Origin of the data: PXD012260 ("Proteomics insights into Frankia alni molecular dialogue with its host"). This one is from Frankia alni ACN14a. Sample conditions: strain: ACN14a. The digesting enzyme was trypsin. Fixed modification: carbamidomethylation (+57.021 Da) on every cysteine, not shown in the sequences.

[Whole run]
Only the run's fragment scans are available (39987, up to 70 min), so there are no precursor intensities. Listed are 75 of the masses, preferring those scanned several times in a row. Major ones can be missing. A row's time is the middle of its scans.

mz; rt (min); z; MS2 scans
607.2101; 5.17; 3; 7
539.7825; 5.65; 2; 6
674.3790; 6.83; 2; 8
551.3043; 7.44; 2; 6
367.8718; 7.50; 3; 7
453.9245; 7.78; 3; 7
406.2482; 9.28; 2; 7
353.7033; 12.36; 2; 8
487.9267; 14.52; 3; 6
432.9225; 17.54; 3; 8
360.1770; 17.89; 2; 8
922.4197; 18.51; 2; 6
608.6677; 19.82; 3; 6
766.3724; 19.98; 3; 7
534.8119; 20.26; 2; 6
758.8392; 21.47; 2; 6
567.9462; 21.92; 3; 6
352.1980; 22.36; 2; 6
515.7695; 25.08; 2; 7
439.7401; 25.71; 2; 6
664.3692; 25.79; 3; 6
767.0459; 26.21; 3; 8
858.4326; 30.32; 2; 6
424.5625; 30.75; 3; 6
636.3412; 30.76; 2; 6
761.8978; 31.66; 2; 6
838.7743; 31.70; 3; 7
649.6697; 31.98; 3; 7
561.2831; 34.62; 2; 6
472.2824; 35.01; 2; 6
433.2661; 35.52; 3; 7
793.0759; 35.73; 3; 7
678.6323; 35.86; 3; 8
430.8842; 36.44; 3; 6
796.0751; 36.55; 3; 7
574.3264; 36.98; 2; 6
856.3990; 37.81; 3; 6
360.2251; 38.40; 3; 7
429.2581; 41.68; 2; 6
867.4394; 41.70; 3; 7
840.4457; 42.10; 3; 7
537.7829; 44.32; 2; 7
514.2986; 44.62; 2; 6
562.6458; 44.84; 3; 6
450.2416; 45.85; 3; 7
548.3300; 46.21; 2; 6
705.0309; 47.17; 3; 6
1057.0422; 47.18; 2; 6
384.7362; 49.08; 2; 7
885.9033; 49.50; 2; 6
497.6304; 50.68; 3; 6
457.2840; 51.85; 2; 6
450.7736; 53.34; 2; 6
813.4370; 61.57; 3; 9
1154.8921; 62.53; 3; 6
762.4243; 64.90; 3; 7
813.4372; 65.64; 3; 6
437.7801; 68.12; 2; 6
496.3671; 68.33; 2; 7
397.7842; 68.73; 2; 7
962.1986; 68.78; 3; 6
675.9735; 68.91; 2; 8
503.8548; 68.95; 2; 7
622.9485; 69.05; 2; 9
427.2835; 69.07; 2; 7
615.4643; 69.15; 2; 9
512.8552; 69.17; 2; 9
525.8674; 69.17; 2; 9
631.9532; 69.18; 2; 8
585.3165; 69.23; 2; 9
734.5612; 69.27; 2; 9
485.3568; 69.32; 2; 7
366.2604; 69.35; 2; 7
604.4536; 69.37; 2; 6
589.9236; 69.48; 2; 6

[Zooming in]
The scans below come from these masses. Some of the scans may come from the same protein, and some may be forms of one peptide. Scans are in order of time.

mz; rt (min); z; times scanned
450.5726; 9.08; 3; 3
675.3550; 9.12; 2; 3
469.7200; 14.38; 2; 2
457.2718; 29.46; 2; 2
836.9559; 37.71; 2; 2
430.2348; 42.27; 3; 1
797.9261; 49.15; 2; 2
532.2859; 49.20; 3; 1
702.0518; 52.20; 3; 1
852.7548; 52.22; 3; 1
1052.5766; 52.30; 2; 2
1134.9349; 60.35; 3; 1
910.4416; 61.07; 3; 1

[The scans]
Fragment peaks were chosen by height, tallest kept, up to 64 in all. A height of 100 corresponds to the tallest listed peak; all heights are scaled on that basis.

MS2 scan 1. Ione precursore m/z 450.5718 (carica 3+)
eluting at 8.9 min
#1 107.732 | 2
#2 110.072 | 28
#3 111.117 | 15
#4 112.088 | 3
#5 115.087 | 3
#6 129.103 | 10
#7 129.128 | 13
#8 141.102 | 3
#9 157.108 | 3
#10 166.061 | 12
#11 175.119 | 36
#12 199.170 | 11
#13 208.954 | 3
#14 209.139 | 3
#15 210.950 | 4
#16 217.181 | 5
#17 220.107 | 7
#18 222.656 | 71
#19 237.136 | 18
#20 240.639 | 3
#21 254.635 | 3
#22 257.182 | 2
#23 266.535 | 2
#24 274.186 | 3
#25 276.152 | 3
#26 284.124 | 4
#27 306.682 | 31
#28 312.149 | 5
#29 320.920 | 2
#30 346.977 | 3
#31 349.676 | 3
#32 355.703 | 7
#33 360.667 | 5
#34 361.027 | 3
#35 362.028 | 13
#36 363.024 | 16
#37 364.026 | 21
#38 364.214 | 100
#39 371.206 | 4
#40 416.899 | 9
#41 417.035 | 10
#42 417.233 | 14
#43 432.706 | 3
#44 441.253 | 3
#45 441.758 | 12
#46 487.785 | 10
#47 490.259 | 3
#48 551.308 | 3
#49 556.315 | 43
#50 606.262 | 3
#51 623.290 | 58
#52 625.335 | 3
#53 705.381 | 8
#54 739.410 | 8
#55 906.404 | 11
Interpreted peaks: 110.072 = imm(H) | 112.088 = imm(R-NH3) | 157.108 = y1-H2O | 175.119 = y1 | 222.656 = y3++ | 254.635 = b4++ | 284.124 = int. DPA | 306.682 = y5-H2O++ | 312.149 = b5++ | 355.703 = y6-NH3++ | 364.214 = y6++ | 371.206 = b3 | 490.259 = y8++ | 606.262 = b5-NH3 | 623.290 = b5 | 906.404 = b8
Best hit: VRDHDPADIRR - secure
From: Thioredoxin (FRAAL5903, Q0RDE1)

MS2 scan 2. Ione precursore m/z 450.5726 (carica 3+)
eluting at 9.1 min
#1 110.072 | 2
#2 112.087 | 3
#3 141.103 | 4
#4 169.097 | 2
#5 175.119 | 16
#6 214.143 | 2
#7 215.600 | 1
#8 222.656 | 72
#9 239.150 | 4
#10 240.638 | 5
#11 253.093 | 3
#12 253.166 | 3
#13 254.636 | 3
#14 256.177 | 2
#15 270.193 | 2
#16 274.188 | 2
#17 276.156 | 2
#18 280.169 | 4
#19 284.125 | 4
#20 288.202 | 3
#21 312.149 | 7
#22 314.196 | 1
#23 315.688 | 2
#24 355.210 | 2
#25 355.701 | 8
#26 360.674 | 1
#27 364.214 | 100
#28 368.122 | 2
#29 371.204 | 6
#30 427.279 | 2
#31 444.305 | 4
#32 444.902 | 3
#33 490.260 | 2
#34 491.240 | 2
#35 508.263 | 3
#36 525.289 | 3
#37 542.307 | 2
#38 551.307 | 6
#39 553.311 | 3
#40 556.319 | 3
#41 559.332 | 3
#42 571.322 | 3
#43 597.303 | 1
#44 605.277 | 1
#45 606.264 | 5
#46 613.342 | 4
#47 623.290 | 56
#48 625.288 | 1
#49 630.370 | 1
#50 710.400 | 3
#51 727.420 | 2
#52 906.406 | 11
Same precursor as scan 1 and at about the same time. Shared peaks include that scan's b4++, b5, b5++, b8, y1, y3++, y6++ and y8++.
Interpreted peaks: 110.072 = imm(H) | 112.087 = imm(R-NH3) | 141.103 = int. PA-CO | 169.097 = int. PA | 175.119 = y1 | 214.143 = y3-NH3++ | 222.656 = y3++ | 239.150 = b2-NH3 | 253.093 = int. DH | 254.636 = b4++ | 256.177 = b2 | 270.193 = int. IR | 280.169 = y4++ | 284.125 = int. DPA | 312.149 = b5++ | 314.196 = y2-NH3 | 315.688 = y5++ | 355.210 = y6-H2O++ | 355.701 = y6-NH3++ | 360.674 = b6++ | 364.214 = y6++ | 368.122 = int. DHD | 371.204 = b3 | 427.279 = y3-NH3 | 444.305 = y3 | 444.902 = precursor-NH3+++ | 490.260 = y8++ | 491.240 = b4-NH3 | 508.263 = b4 | 542.307 = y4-NH3 | 553.311 = int. PADIR | 559.332 = y4 | 605.277 = b5-H2O | 606.264 = b5-NH3 | 613.342 = y5-NH3 | 623.290 = b5 | 630.370 = y5 | 710.400 = y6-NH3 | 727.420 = y6 | 906.406 = b8
Best hit: VRDHDPADIRR - secure
From: Thioredoxin (FRAAL5903, Q0RDE1)

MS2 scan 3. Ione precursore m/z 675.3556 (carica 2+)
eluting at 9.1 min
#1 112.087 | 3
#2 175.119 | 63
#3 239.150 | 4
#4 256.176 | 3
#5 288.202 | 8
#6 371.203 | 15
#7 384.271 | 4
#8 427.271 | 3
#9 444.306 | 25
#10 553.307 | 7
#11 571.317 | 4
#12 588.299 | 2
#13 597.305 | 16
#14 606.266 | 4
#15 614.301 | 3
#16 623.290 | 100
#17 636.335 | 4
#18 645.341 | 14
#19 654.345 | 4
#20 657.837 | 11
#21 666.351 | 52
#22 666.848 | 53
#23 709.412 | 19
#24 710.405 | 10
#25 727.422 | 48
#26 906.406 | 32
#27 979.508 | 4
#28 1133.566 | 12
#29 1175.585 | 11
The same neutral mass as scan 2, at another charge and at about the same time. The peaks in common include that scan's b2, b3, b5, b8, y1, y3 and y6.
Interpreted peaks: 112.087 = imm(R-NH3) | 175.119 = y1 | 239.150 = b2-NH3 | 256.176 = b2 | 371.203 = b3 | 444.306 = y3 | 553.307 = int. PADIR | 588.299 = b10++ | 606.266 = b5-NH3 | 623.290 = b5 | 666.351 = precursor-H2O++ | 666.848 = precursor-NH3++ | 709.412 = y6-H2O | 727.422 = y6 | 906.406 = b8 | 979.508 = y8 | 1175.585 = b10
Best hit: VRDHDPADIRR - secure
From: Thioredoxin (FRAAL5903, Q0RDE1)

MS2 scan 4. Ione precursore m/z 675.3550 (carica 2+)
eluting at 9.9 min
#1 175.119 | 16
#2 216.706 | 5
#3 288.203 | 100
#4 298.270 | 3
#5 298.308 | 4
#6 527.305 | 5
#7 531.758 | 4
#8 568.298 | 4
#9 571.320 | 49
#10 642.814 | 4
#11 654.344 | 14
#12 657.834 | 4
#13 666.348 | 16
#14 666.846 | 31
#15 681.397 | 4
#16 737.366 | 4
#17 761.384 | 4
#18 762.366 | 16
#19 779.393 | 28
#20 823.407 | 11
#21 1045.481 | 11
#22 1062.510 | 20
Interpreted peaks: 175.119 = y1 | 288.203 = y2 | 527.305 = b4 | 531.758 = b9++ | 571.320 = y5 | 666.348 = precursor-H2O++ | 666.846 = precursor-NH3++ | 761.384 = b6-H2O | 762.366 = b6-NH3 | 779.393 = b6 | 823.407 = y7 | 1045.481 = b9-NH3 | 1062.510 = b9
Best hit: RVRDHDPADIR - probable
From: Thioredoxin (FRAAL5903, Q0RDE1)

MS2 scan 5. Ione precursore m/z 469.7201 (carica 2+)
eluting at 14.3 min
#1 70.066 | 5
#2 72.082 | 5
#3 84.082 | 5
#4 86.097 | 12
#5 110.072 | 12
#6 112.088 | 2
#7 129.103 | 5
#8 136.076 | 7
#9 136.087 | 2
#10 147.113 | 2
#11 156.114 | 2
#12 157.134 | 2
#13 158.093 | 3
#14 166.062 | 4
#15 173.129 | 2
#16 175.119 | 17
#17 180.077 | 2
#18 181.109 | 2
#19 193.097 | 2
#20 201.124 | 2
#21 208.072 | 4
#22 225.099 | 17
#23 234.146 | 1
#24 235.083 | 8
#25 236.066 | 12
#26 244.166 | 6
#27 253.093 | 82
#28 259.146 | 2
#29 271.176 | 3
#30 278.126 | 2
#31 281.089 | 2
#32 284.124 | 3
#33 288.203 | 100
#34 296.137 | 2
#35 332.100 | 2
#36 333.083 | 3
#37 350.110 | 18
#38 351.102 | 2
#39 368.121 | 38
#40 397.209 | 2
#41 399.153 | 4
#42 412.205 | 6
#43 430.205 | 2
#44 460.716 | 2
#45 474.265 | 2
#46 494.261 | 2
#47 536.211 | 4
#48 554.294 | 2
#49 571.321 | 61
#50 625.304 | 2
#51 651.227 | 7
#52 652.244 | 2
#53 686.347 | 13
Compared with scan 4, this peptide measures about 411.27 Da lighter. Recurring here: that scan's y1, y2 and y5. Moved by the same mass: scan 4's b6 to 368.121 (b3 here).
Interpreted peaks: 70.066 = imm(P) | 86.097 = imm(L/I) | 110.072 = imm(H) | 112.088 = imm(R-NH3) | 158.093 = y1-NH3 | 175.119 = y1 | 225.099 = a2 | 235.083 = b2-H2O | 253.093 = b2 | 271.176 = y2-NH3 | 284.124 = int. DPA | 288.203 = y2 | 350.110 = b3-H2O | 368.121 = b3 | 397.209 = int. PADI | 399.153 = int. DPAD | 412.205 = y7++ | 460.716 = precursor-H2O++ | 474.265 = y4 | 536.211 = b5 | 554.294 = y5-NH3 | 571.321 = y5 | 686.347 = y6
Best hit: DHDPADIR - secure
From: Thioredoxin (FRAAL5903, Q0RDE1)

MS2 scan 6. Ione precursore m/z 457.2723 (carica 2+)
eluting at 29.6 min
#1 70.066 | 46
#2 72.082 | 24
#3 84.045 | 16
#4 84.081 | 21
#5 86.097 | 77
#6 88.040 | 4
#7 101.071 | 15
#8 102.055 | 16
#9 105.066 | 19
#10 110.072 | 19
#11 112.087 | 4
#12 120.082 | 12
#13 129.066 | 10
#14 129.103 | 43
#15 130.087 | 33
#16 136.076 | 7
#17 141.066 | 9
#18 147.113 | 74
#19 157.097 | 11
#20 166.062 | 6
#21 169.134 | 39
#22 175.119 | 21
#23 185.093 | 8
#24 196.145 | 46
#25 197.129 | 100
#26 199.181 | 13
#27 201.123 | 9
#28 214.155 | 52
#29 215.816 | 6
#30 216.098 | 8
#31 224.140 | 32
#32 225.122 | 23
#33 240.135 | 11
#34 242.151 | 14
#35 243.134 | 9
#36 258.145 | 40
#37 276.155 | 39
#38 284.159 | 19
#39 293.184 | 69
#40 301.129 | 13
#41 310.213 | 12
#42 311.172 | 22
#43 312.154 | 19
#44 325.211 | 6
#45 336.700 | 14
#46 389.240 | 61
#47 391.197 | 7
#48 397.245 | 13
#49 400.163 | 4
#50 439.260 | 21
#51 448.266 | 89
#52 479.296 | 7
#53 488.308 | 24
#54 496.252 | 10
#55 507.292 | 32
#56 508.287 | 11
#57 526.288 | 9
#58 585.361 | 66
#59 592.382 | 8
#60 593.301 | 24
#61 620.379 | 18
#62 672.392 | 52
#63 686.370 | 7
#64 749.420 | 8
Interpreted peaks: 70.066 = imm(P) | 72.082 = imm(V) | 84.045 = imm(E-H2O) | 84.081 = imm(K-NH3) | 86.097 = imm(L/I) | 101.071 = a1 | 102.055 = imm(E) | 129.103 = y1-H2O | 130.087 = y1-NH3 | 147.113 = y1 | 157.097 = int. SP-CO | 169.134 = int. PV-CO | 185.093 = int. SP | 197.129 = int. PV | 201.123 = int. LS | 214.155 = a2 | 224.140 = b2-H2O | 225.122 = b2-NH3 | 242.151 = b2 | 243.134 = int. LE | 258.145 = y2-H2O | 276.155 = y2 | 284.159 = int. SPV | 293.184 = y5++ | 310.213 = int. PVL | 311.172 = b3-H2O | 312.154 = b3-NH3 | 336.700 = y6++ | 389.240 = y3 | 397.245 = int. LSPV | 448.266 = precursor-H2O++ | 488.308 = y4 | 507.292 = b5-H2O | 585.361 = y5 | 620.379 = b6-H2O | 672.392 = y6 | 749.420 = b7-H2O
Best hit: QLSPVLEK - secure
From: Thioredoxin (FRAAL5903, Q0RDE1)

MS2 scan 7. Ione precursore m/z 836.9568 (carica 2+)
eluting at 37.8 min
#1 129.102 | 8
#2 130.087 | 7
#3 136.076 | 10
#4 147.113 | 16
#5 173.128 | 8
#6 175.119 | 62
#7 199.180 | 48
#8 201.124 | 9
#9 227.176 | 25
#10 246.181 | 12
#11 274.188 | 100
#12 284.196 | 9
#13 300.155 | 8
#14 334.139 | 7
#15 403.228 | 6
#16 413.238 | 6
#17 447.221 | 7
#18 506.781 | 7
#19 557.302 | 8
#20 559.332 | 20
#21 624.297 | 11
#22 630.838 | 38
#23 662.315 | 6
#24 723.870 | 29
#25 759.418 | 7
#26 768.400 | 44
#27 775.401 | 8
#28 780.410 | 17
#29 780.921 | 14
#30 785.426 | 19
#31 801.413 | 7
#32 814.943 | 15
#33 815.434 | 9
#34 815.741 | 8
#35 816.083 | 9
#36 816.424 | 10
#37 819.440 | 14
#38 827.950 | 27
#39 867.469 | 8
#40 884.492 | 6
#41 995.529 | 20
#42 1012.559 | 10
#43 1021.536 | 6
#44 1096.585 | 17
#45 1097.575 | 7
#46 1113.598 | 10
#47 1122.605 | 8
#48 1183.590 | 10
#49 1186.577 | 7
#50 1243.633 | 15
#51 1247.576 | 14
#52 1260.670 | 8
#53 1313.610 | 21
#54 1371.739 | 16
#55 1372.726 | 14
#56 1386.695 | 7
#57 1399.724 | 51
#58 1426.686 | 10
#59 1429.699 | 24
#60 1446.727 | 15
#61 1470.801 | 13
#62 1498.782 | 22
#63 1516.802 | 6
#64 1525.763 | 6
Interpreted peaks: 175.119 = y1 | 199.180 = a2 | 227.176 = b2 | 274.188 = y2 | 284.196 = b3 | 300.155 = int. IGE | 334.139 = int. GEF | 403.228 = y3 | 413.238 = b4 | 447.221 = int. IGEF | 506.781 = y9++ | 557.302 = y10++ | 559.332 = y4 | 630.838 = y11++ | 723.870 = y13++ | 768.400 = y6-NH3 | 780.410 = y14++ | 785.426 = y6 | 827.950 = precursor-H2O++ | 867.469 = y7-NH3 | 884.492 = y7 | 995.529 = y9-NH3 | 1012.559 = y9 | 1113.598 = y10 | 1243.633 = y11-NH3 | 1260.670 = y11 | 1399.724 = b13 | 1429.699 = y13-NH3 | 1446.727 = y13 | 1470.801 = a14 | 1498.782 = b14
Best hit: IIGEFTGAVPEREVR - secure
From: Thioredoxin (FRAAL5903, Q0RDE1)

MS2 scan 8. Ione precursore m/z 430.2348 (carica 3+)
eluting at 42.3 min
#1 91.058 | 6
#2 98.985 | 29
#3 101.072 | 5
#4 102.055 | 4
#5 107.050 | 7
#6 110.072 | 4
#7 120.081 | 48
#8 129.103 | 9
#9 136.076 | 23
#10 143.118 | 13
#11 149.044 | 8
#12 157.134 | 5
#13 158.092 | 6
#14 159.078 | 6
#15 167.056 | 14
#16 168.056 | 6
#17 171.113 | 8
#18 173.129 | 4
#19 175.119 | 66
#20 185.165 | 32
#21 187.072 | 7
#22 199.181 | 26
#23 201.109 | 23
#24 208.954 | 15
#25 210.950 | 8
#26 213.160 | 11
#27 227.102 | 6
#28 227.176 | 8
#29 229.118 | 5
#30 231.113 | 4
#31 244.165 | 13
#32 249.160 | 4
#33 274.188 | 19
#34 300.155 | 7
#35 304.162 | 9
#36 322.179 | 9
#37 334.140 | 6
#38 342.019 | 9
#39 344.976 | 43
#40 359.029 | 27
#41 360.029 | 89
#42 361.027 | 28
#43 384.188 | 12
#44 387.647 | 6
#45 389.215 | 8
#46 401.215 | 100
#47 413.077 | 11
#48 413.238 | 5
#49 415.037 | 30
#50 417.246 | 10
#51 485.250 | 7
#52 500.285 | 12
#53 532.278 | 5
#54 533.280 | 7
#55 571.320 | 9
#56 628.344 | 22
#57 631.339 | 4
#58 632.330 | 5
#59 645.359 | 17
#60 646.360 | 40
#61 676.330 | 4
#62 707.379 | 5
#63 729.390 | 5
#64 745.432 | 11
Compared with scan 7, this peptide measures about 384.22 Da lighter. Recurring here: scan 7's b2, b4 and y1. Moved by the same mass: that scan's y6 to 401.215 (y3 here), y7 to 500.285 (y4 here), y9 to 628.344 (y6 here), y10 to 729.390 (y7 here).
Interpreted peaks: 102.055 = imm(E) | 120.081 = imm(F) | 158.092 = y1-NH3 | 175.119 = y1 | 199.181 = a2 | 201.109 = y3++ | 227.176 = b2 | 300.155 = int. IGE | 304.162 = y2 | 334.140 = int. GEF | 384.188 = y3-NH3 | 401.215 = y3 | 413.238 = b4 | 500.285 = y4 | 571.320 = y5 | 628.344 = y6 | 729.390 = y7
Best hit: IIGEFTGAVPER - secure
From: Thioredoxin (FRAAL5903, Q0RDE1)

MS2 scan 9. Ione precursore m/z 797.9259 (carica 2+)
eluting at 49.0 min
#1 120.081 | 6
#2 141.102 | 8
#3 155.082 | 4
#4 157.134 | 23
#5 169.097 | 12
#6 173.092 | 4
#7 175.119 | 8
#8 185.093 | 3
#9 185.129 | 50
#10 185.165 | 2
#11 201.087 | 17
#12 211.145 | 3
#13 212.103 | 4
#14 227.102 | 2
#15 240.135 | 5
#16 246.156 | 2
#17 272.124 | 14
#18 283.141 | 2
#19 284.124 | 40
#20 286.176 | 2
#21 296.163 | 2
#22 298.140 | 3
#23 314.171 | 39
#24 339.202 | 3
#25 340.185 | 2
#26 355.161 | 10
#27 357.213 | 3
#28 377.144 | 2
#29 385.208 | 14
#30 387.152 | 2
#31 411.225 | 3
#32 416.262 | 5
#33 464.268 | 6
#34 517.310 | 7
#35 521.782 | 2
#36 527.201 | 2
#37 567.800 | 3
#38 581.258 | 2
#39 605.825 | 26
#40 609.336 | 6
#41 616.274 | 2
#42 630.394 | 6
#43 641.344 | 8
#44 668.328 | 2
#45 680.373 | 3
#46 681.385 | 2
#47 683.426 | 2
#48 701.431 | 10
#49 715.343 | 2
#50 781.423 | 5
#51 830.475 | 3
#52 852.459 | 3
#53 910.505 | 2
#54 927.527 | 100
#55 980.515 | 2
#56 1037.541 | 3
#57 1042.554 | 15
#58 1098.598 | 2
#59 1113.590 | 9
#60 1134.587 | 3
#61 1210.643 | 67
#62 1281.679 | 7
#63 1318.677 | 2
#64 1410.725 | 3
Interpreted peaks: 141.102 = int. AP-CO | 157.134 = a2 | 169.097 = int. AP | 173.092 = int. AE-CO | 175.119 = y1 | 185.129 = b2 | 201.087 = int. AE | 227.102 = int. PE | 240.135 = int. APA | 246.156 = y2 | 272.124 = int. AEA | 284.124 = int. PAD | 286.176 = a3 | 296.163 = b3-H2O | 298.140 = int. EAP | 314.171 = b3 | 355.161 = int. APAD | 357.213 = a4 | 385.208 = b4 | 411.225 = int. PEAL | 416.262 = y4 | 464.268 = y9++ | 517.310 = y5 | 521.782 = y10++ | 581.258 = int. PADPEA | 605.825 = y12++ | 630.394 = y6 | 641.344 = y13++ | 668.328 = b7 | 683.426 = y7-H2O | 701.431 = y7 | 830.475 = y8 | 910.505 = y9-NH3 | 927.527 = y9 | 1042.554 = y10 | 1113.590 = y11 | 1210.643 = y12 | 1281.679 = y13 | 1410.725 = y14
Best hit: LAEAPADPEALTGLAR - secure
From: Thioredoxin (FRAAL5903, Q0RDE1)

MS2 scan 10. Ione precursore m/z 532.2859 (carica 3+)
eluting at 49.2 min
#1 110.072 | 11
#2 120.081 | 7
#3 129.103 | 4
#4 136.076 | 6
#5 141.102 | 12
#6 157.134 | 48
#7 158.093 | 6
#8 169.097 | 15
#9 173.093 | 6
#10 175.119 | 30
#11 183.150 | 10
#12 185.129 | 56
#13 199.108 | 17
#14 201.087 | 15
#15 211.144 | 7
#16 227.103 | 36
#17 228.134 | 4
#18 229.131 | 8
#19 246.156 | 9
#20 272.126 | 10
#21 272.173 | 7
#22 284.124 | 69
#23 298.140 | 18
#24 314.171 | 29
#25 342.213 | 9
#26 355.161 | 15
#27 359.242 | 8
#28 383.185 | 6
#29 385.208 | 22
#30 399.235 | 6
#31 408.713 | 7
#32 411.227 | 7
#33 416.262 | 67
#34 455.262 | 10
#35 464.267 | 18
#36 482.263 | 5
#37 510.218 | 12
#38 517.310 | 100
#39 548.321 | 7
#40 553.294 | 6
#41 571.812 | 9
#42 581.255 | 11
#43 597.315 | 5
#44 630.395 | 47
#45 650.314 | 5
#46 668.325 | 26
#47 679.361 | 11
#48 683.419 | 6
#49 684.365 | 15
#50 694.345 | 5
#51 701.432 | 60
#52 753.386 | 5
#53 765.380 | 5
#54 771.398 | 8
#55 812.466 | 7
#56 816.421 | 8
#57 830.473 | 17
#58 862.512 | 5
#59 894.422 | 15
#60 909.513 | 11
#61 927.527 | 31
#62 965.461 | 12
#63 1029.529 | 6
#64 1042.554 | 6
The same neutral mass as scan 9, at another charge and at about the same time. The peaks in common include scan 9's y4, y5, y6, y7, y8, y9, y9++ and y10.
Interpreted peaks: 141.102 = int. AP-CO | 157.134 = a2 | 158.093 = y1-NH3 | 169.097 = int. AP | 173.093 = int. AE-CO | 175.119 = y1 | 185.129 = b2 | 199.108 = int. PE-CO | 201.087 = int. AE | 227.103 = int. PE | 229.131 = y2-NH3 | 246.156 = y2 | 272.126 = int. AEA | 284.124 = int. PAD | 298.140 = int. EAP | 314.171 = b3 | 342.213 = y3-NH3 | 355.161 = int. APAD | 359.242 = y3 | 385.208 = b4 | 399.235 = y4-NH3 | 411.227 = int. PEAL | 416.262 = y4 | 455.262 = y9-H2O++ | 464.267 = y9++ | 482.263 = b5 | 510.218 = int. PADPE | 517.310 = y5 | 553.294 = b6 | 581.255 = int. PADPEA | 597.315 = y12-NH3++ | 630.395 = y6 | 650.314 = b7-H2O | 668.325 = b7 | 683.419 = y7-H2O | 701.432 = y7 | 765.380 = b8 | 812.466 = y8-H2O | 830.473 = y8 | 894.422 = b9 | 909.513 = y9-H2O | 927.527 = y9 | 965.461 = b10 | 1042.554 = y10
Best hit: LAEAPADPEALTGLAR - secure
From: Thioredoxin (FRAAL5903, Q0RDE1)

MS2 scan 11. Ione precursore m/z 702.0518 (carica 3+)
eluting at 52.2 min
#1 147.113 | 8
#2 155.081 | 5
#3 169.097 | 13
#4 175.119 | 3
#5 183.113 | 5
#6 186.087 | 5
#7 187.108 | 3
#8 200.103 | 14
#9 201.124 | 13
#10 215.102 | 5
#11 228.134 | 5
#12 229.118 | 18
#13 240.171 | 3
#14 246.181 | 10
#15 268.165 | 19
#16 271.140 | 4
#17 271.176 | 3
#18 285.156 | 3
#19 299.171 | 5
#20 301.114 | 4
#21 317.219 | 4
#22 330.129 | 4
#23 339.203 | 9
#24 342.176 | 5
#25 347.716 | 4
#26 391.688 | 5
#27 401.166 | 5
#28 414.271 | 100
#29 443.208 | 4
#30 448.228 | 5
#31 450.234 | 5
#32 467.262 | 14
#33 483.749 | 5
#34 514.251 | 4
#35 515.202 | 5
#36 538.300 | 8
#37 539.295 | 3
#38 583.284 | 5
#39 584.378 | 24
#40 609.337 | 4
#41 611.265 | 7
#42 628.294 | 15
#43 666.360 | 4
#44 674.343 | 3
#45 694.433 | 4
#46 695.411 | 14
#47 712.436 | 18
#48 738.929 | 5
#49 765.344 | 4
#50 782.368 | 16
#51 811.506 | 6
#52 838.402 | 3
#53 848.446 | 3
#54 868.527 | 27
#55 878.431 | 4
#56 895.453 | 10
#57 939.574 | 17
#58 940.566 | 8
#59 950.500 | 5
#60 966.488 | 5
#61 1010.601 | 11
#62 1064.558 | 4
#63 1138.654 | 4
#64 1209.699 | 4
Interpreted peaks: 147.113 = y1 | 155.081 = int. PG | 169.097 = int. PA | 186.087 = int. AN | 187.108 = int. DV-CO | 200.103 = int. AQ | 201.124 = a2 | 215.102 = int. DV | 228.134 = int. VQ | 229.118 = b2 | 246.181 = y2 | 268.165 = int. PGL | 271.140 = int. AQA | 285.156 = int. GVQ | 299.171 = int. QGI | 301.114 = int. DAN | 317.219 = y3 | 330.129 = int. DVD | 339.203 = int. PGLA | 342.176 = int. AQAA | 401.166 = int. DVDA | 414.271 = y4 | 467.262 = int. PGLAQ | 514.251 = b5 | 538.300 = int. PGLAQA | 584.378 = y6 | 611.265 = b6-NH3 | 628.294 = b6 | 695.411 = y7-NH3 | 712.436 = y7 | 738.929 = y16++ | 765.344 = b8-NH3 | 782.368 = b8 | 811.506 = y8 | 868.527 = y9 | 878.431 = b9-NH3 | 895.453 = b9 | 966.488 = b10 | 1010.601 = y11 | 1138.654 = y12 | 1209.699 = y13
Best hit: IDVDANPGLAQAAGVQGIPAVK - secure
From: Thioredoxin (FRAAL5903, Q0RDE1)

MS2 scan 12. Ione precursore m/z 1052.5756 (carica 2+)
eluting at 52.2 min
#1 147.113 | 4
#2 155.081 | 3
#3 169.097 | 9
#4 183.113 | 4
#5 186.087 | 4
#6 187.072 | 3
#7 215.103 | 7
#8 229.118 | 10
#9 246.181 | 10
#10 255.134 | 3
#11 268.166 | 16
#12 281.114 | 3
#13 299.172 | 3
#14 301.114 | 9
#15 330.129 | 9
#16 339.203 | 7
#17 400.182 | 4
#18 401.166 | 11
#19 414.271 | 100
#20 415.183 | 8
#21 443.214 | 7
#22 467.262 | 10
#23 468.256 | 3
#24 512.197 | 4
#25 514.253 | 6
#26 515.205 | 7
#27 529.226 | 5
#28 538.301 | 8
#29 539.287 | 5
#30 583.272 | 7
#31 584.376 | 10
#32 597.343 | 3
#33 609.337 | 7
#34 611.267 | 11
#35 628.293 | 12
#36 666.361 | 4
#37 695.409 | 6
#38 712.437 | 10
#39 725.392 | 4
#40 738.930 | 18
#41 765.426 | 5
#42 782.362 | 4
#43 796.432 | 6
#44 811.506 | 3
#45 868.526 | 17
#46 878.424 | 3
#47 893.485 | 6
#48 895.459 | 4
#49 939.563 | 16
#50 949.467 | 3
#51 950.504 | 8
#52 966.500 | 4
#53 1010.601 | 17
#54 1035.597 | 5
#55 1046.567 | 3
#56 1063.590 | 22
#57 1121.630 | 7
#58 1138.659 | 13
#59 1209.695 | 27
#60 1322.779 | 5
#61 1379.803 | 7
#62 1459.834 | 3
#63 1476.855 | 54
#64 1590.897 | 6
The same neutral mass as scan 11, in a different charge state and at about the same time. The peaks in common include that scan's y6, y7, y8, y9, y11, y12, y13 and y16++.
Interpreted peaks: 147.113 = y1 | 155.081 = int. PG | 169.097 = int. PA | 186.087 = int. AN | 187.072 = int. DA | 215.103 = int. DV | 229.118 = b2 | 246.181 = y2 | 268.166 = int. PGL | 299.172 = int. QGI | 301.114 = int. DAN | 330.129 = int. DVD | 339.203 = int. PGLA | 400.182 = int. VDAN | 401.166 = int. DVDA | 414.271 = y4 | 443.214 = b4 | 467.262 = int. PGLAQ | 514.253 = b5 | 538.301 = int. PGLAQA | 584.376 = y6 | 611.267 = b6-NH3 | 628.293 = b6 | 695.409 = y7-NH3 | 712.437 = y7 | 738.930 = y16++ | 782.362 = b8 | 811.506 = y8 | 868.526 = y9 | 878.424 = b9-NH3 | 895.459 = b9 | 939.563 = y10 | 949.467 = b10-NH3 | 1010.601 = y11 | 1121.630 = y12-NH3 | 1138.659 = y12 | 1209.695 = y13 | 1322.779 = y14 | 1379.803 = y15 | 1459.834 = y16-NH3 | 1476.855 = y16 | 1590.897 = y17
Best hit: IDVDANPGLAQAAGVQGIPAVK - secure
From: Thioredoxin (FRAAL5903, Q0RDE1)

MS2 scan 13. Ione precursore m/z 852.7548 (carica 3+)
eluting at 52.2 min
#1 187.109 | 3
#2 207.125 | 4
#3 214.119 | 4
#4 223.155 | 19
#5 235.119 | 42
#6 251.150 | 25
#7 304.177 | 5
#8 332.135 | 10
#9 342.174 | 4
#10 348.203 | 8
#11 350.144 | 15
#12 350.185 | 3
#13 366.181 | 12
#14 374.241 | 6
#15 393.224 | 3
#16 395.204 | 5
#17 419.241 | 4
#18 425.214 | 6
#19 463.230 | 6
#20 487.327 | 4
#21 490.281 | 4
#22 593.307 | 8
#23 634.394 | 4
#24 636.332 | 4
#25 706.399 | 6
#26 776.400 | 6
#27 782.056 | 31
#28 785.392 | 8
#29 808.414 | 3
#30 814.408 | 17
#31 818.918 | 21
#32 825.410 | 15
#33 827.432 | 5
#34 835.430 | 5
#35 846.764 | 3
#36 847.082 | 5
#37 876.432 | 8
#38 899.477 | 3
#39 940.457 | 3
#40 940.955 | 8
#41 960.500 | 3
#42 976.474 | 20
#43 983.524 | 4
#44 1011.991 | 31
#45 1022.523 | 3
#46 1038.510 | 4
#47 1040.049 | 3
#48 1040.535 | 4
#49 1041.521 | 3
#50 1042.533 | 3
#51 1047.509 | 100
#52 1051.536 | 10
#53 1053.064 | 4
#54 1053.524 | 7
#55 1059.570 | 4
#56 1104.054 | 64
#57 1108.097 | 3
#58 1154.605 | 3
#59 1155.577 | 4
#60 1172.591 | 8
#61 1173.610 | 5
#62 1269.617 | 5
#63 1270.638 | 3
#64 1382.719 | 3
Interpreted peaks: 207.125 = int. PH-CO | 214.119 = int. AAA | 223.155 = int. HL-CO | 235.119 = int. PH | 251.150 = int. HL | 332.135 = b3-H2O | 348.203 = int. PHL | 350.144 = b3 | 393.224 = int. HLAA | 419.241 = int. PHLA | 425.214 = y3 | 463.230 = b4 | 490.281 = int. PHLAA | 782.056 = y22+++ | 814.408 = y23+++ | 818.918 = y15++ | 825.410 = y7 | 876.432 = y16++ | 940.955 = y17++ | 976.474 = y18++ | 1011.991 = y19++ | 1038.510 = y20-H2O++ | 1047.509 = y20++ | 1053.524 = y9 | 1104.054 = y21++ | 1172.591 = y22++
Best hit: DPHLAAAEDALARGDIDTAVESYR - probable
From: Thioredoxin (FRAAL5903, Q0RDE1)

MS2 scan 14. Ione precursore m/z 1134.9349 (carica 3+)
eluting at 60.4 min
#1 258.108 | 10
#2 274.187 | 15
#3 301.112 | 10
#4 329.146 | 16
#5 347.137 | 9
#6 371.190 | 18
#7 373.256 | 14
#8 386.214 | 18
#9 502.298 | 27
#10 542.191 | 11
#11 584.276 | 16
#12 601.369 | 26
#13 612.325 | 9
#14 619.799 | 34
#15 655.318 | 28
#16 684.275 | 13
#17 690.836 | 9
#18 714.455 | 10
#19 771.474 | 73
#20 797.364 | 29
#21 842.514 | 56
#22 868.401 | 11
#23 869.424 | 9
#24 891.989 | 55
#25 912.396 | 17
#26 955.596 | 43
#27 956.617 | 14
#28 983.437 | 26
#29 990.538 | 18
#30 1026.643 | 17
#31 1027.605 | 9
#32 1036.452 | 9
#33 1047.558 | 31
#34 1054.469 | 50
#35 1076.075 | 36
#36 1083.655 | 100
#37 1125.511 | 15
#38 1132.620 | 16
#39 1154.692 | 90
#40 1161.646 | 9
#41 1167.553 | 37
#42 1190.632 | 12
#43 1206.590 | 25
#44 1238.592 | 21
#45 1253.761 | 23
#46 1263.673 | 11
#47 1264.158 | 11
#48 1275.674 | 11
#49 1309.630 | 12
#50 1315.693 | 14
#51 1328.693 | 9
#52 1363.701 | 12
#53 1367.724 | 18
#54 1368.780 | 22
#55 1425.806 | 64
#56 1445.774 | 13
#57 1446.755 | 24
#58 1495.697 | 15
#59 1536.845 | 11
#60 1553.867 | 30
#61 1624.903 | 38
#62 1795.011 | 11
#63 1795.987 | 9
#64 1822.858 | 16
Interpreted peaks: 258.108 = int. AAD | 274.187 = y2 | 301.112 = int. QGD | 329.146 = int. AAAD | 371.190 = b4 | 373.256 = y3 | 502.298 = y4 | 601.369 = y5 | 714.455 = y6 | 771.474 = y7 | 797.364 = b8 | 842.514 = y8 | 912.396 = b9 | 955.596 = y9 | 983.437 = b10 | 1026.643 = y10 | 1036.452 = b11-H2O | 1054.469 = b11 | 1083.655 = y11 | 1154.692 = y12 | 1167.553 = b12 | 1238.592 = b13 | 1253.761 = y13 | 1309.630 = b14 | 1368.780 = y14 | 1425.806 = y15 | 1495.697 = b16 | 1536.845 = y16-NH3 | 1553.867 = y16 | 1624.903 = y17 | 1795.011 = y19
Best hit: LAADPDDVDAAIAAADLGIAQGDVAGALAGLVEVVR - secure
From: Thioredoxin (FRAAL5903, Q0RDE1)

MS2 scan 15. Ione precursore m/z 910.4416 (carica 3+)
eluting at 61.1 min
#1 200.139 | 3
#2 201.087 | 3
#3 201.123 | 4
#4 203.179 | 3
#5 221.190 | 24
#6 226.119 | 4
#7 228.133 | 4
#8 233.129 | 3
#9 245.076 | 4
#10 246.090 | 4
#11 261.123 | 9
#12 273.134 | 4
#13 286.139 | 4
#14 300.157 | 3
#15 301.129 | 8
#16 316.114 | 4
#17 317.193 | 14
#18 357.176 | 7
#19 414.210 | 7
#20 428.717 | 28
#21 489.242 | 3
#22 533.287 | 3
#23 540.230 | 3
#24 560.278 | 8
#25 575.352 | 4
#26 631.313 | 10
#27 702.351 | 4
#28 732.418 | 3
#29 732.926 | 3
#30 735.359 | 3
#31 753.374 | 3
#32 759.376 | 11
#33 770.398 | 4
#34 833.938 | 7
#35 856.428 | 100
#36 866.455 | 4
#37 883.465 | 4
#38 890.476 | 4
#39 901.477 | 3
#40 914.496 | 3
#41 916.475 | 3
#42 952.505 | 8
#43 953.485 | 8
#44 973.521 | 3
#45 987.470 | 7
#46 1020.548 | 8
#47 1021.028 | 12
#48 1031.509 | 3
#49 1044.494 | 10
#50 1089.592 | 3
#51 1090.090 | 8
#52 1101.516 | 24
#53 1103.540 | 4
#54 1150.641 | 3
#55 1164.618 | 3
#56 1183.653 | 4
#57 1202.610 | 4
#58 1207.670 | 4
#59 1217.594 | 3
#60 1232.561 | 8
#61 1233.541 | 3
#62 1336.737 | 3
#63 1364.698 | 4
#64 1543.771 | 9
Interpreted peaks: 201.087 = int. EA | 201.123 = int. LS | 226.119 = int. PGA | 245.076 = int. DE | 246.090 = int. MGG | 273.134 = a2 | 301.129 = b2 | 316.114 = int. DEA | 317.193 = y3 | 357.176 = int. LDQ | 414.210 = b3 | 428.717 = y10++ | 489.242 = y5 | 560.278 = y6 | 631.313 = y7 | 702.351 = y8 | 759.376 = y9 | 856.428 = y10 | 883.465 = b7 | 953.485 = b8-NH3 | 987.470 = y11 | 1044.494 = y12 | 1101.516 = y13 | 1232.561 = y14
Best hit: NWLDQLLSLVDEAMGGMPGAAAGDAAR - secure
From: Thioredoxin (FRAAL5903, Q0RDE1)

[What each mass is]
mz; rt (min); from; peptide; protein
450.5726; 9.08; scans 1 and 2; VRDHDPADIRR; Thioredoxin (Q0RDE1)
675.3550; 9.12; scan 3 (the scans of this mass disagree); VRDHDPADIRR; Thioredoxin (Q0RDE1)
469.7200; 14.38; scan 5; DHDPADIR; Thioredoxin (Q0RDE1)
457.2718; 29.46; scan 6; QLSPVLEK; Thioredoxin (Q0RDE1)
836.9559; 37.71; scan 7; IIGEFTGAVPEREVR; Thioredoxin (Q0RDE1)
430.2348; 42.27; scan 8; IIGEFTGAVPER; Thioredoxin (Q0RDE1)
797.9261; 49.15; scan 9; LAEAPADPEALTGLAR; Thioredoxin (Q0RDE1)
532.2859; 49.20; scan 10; LAEAPADPEALTGLAR; Thioredoxin (Q0RDE1)
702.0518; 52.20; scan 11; IDVDANPGLAQAAGVQGIPAVK; Thioredoxin (Q0RDE1)
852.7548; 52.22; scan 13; DPHLAAAEDALARGDIDTAVESYR; Thioredoxin (Q0RDE1)
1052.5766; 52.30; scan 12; IDVDANPGLAQAAGVQGIPAVK; Thioredoxin (Q0RDE1)
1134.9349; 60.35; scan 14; LAADPDDVDAAIAAADLGIAQGDVAGALAGLVEVVR; Thioredoxin (Q0RDE1)
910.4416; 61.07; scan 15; NWLDQLLSLVDEAMGGMPGAAAGDAAR; Thioredoxin (Q0RDE1)

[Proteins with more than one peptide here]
- Scans 1, 2, 3, 4, 5, 6, 7, 8, 9, 10, 11, 12, 13, 14 and 15: 11 peptides of Thioredoxin (FRAAL5903, Q0RDE1). These scans cover residues 52-59, 73-94, 101-166, 169-184, 190-201 and 203-238 of its 278 residues.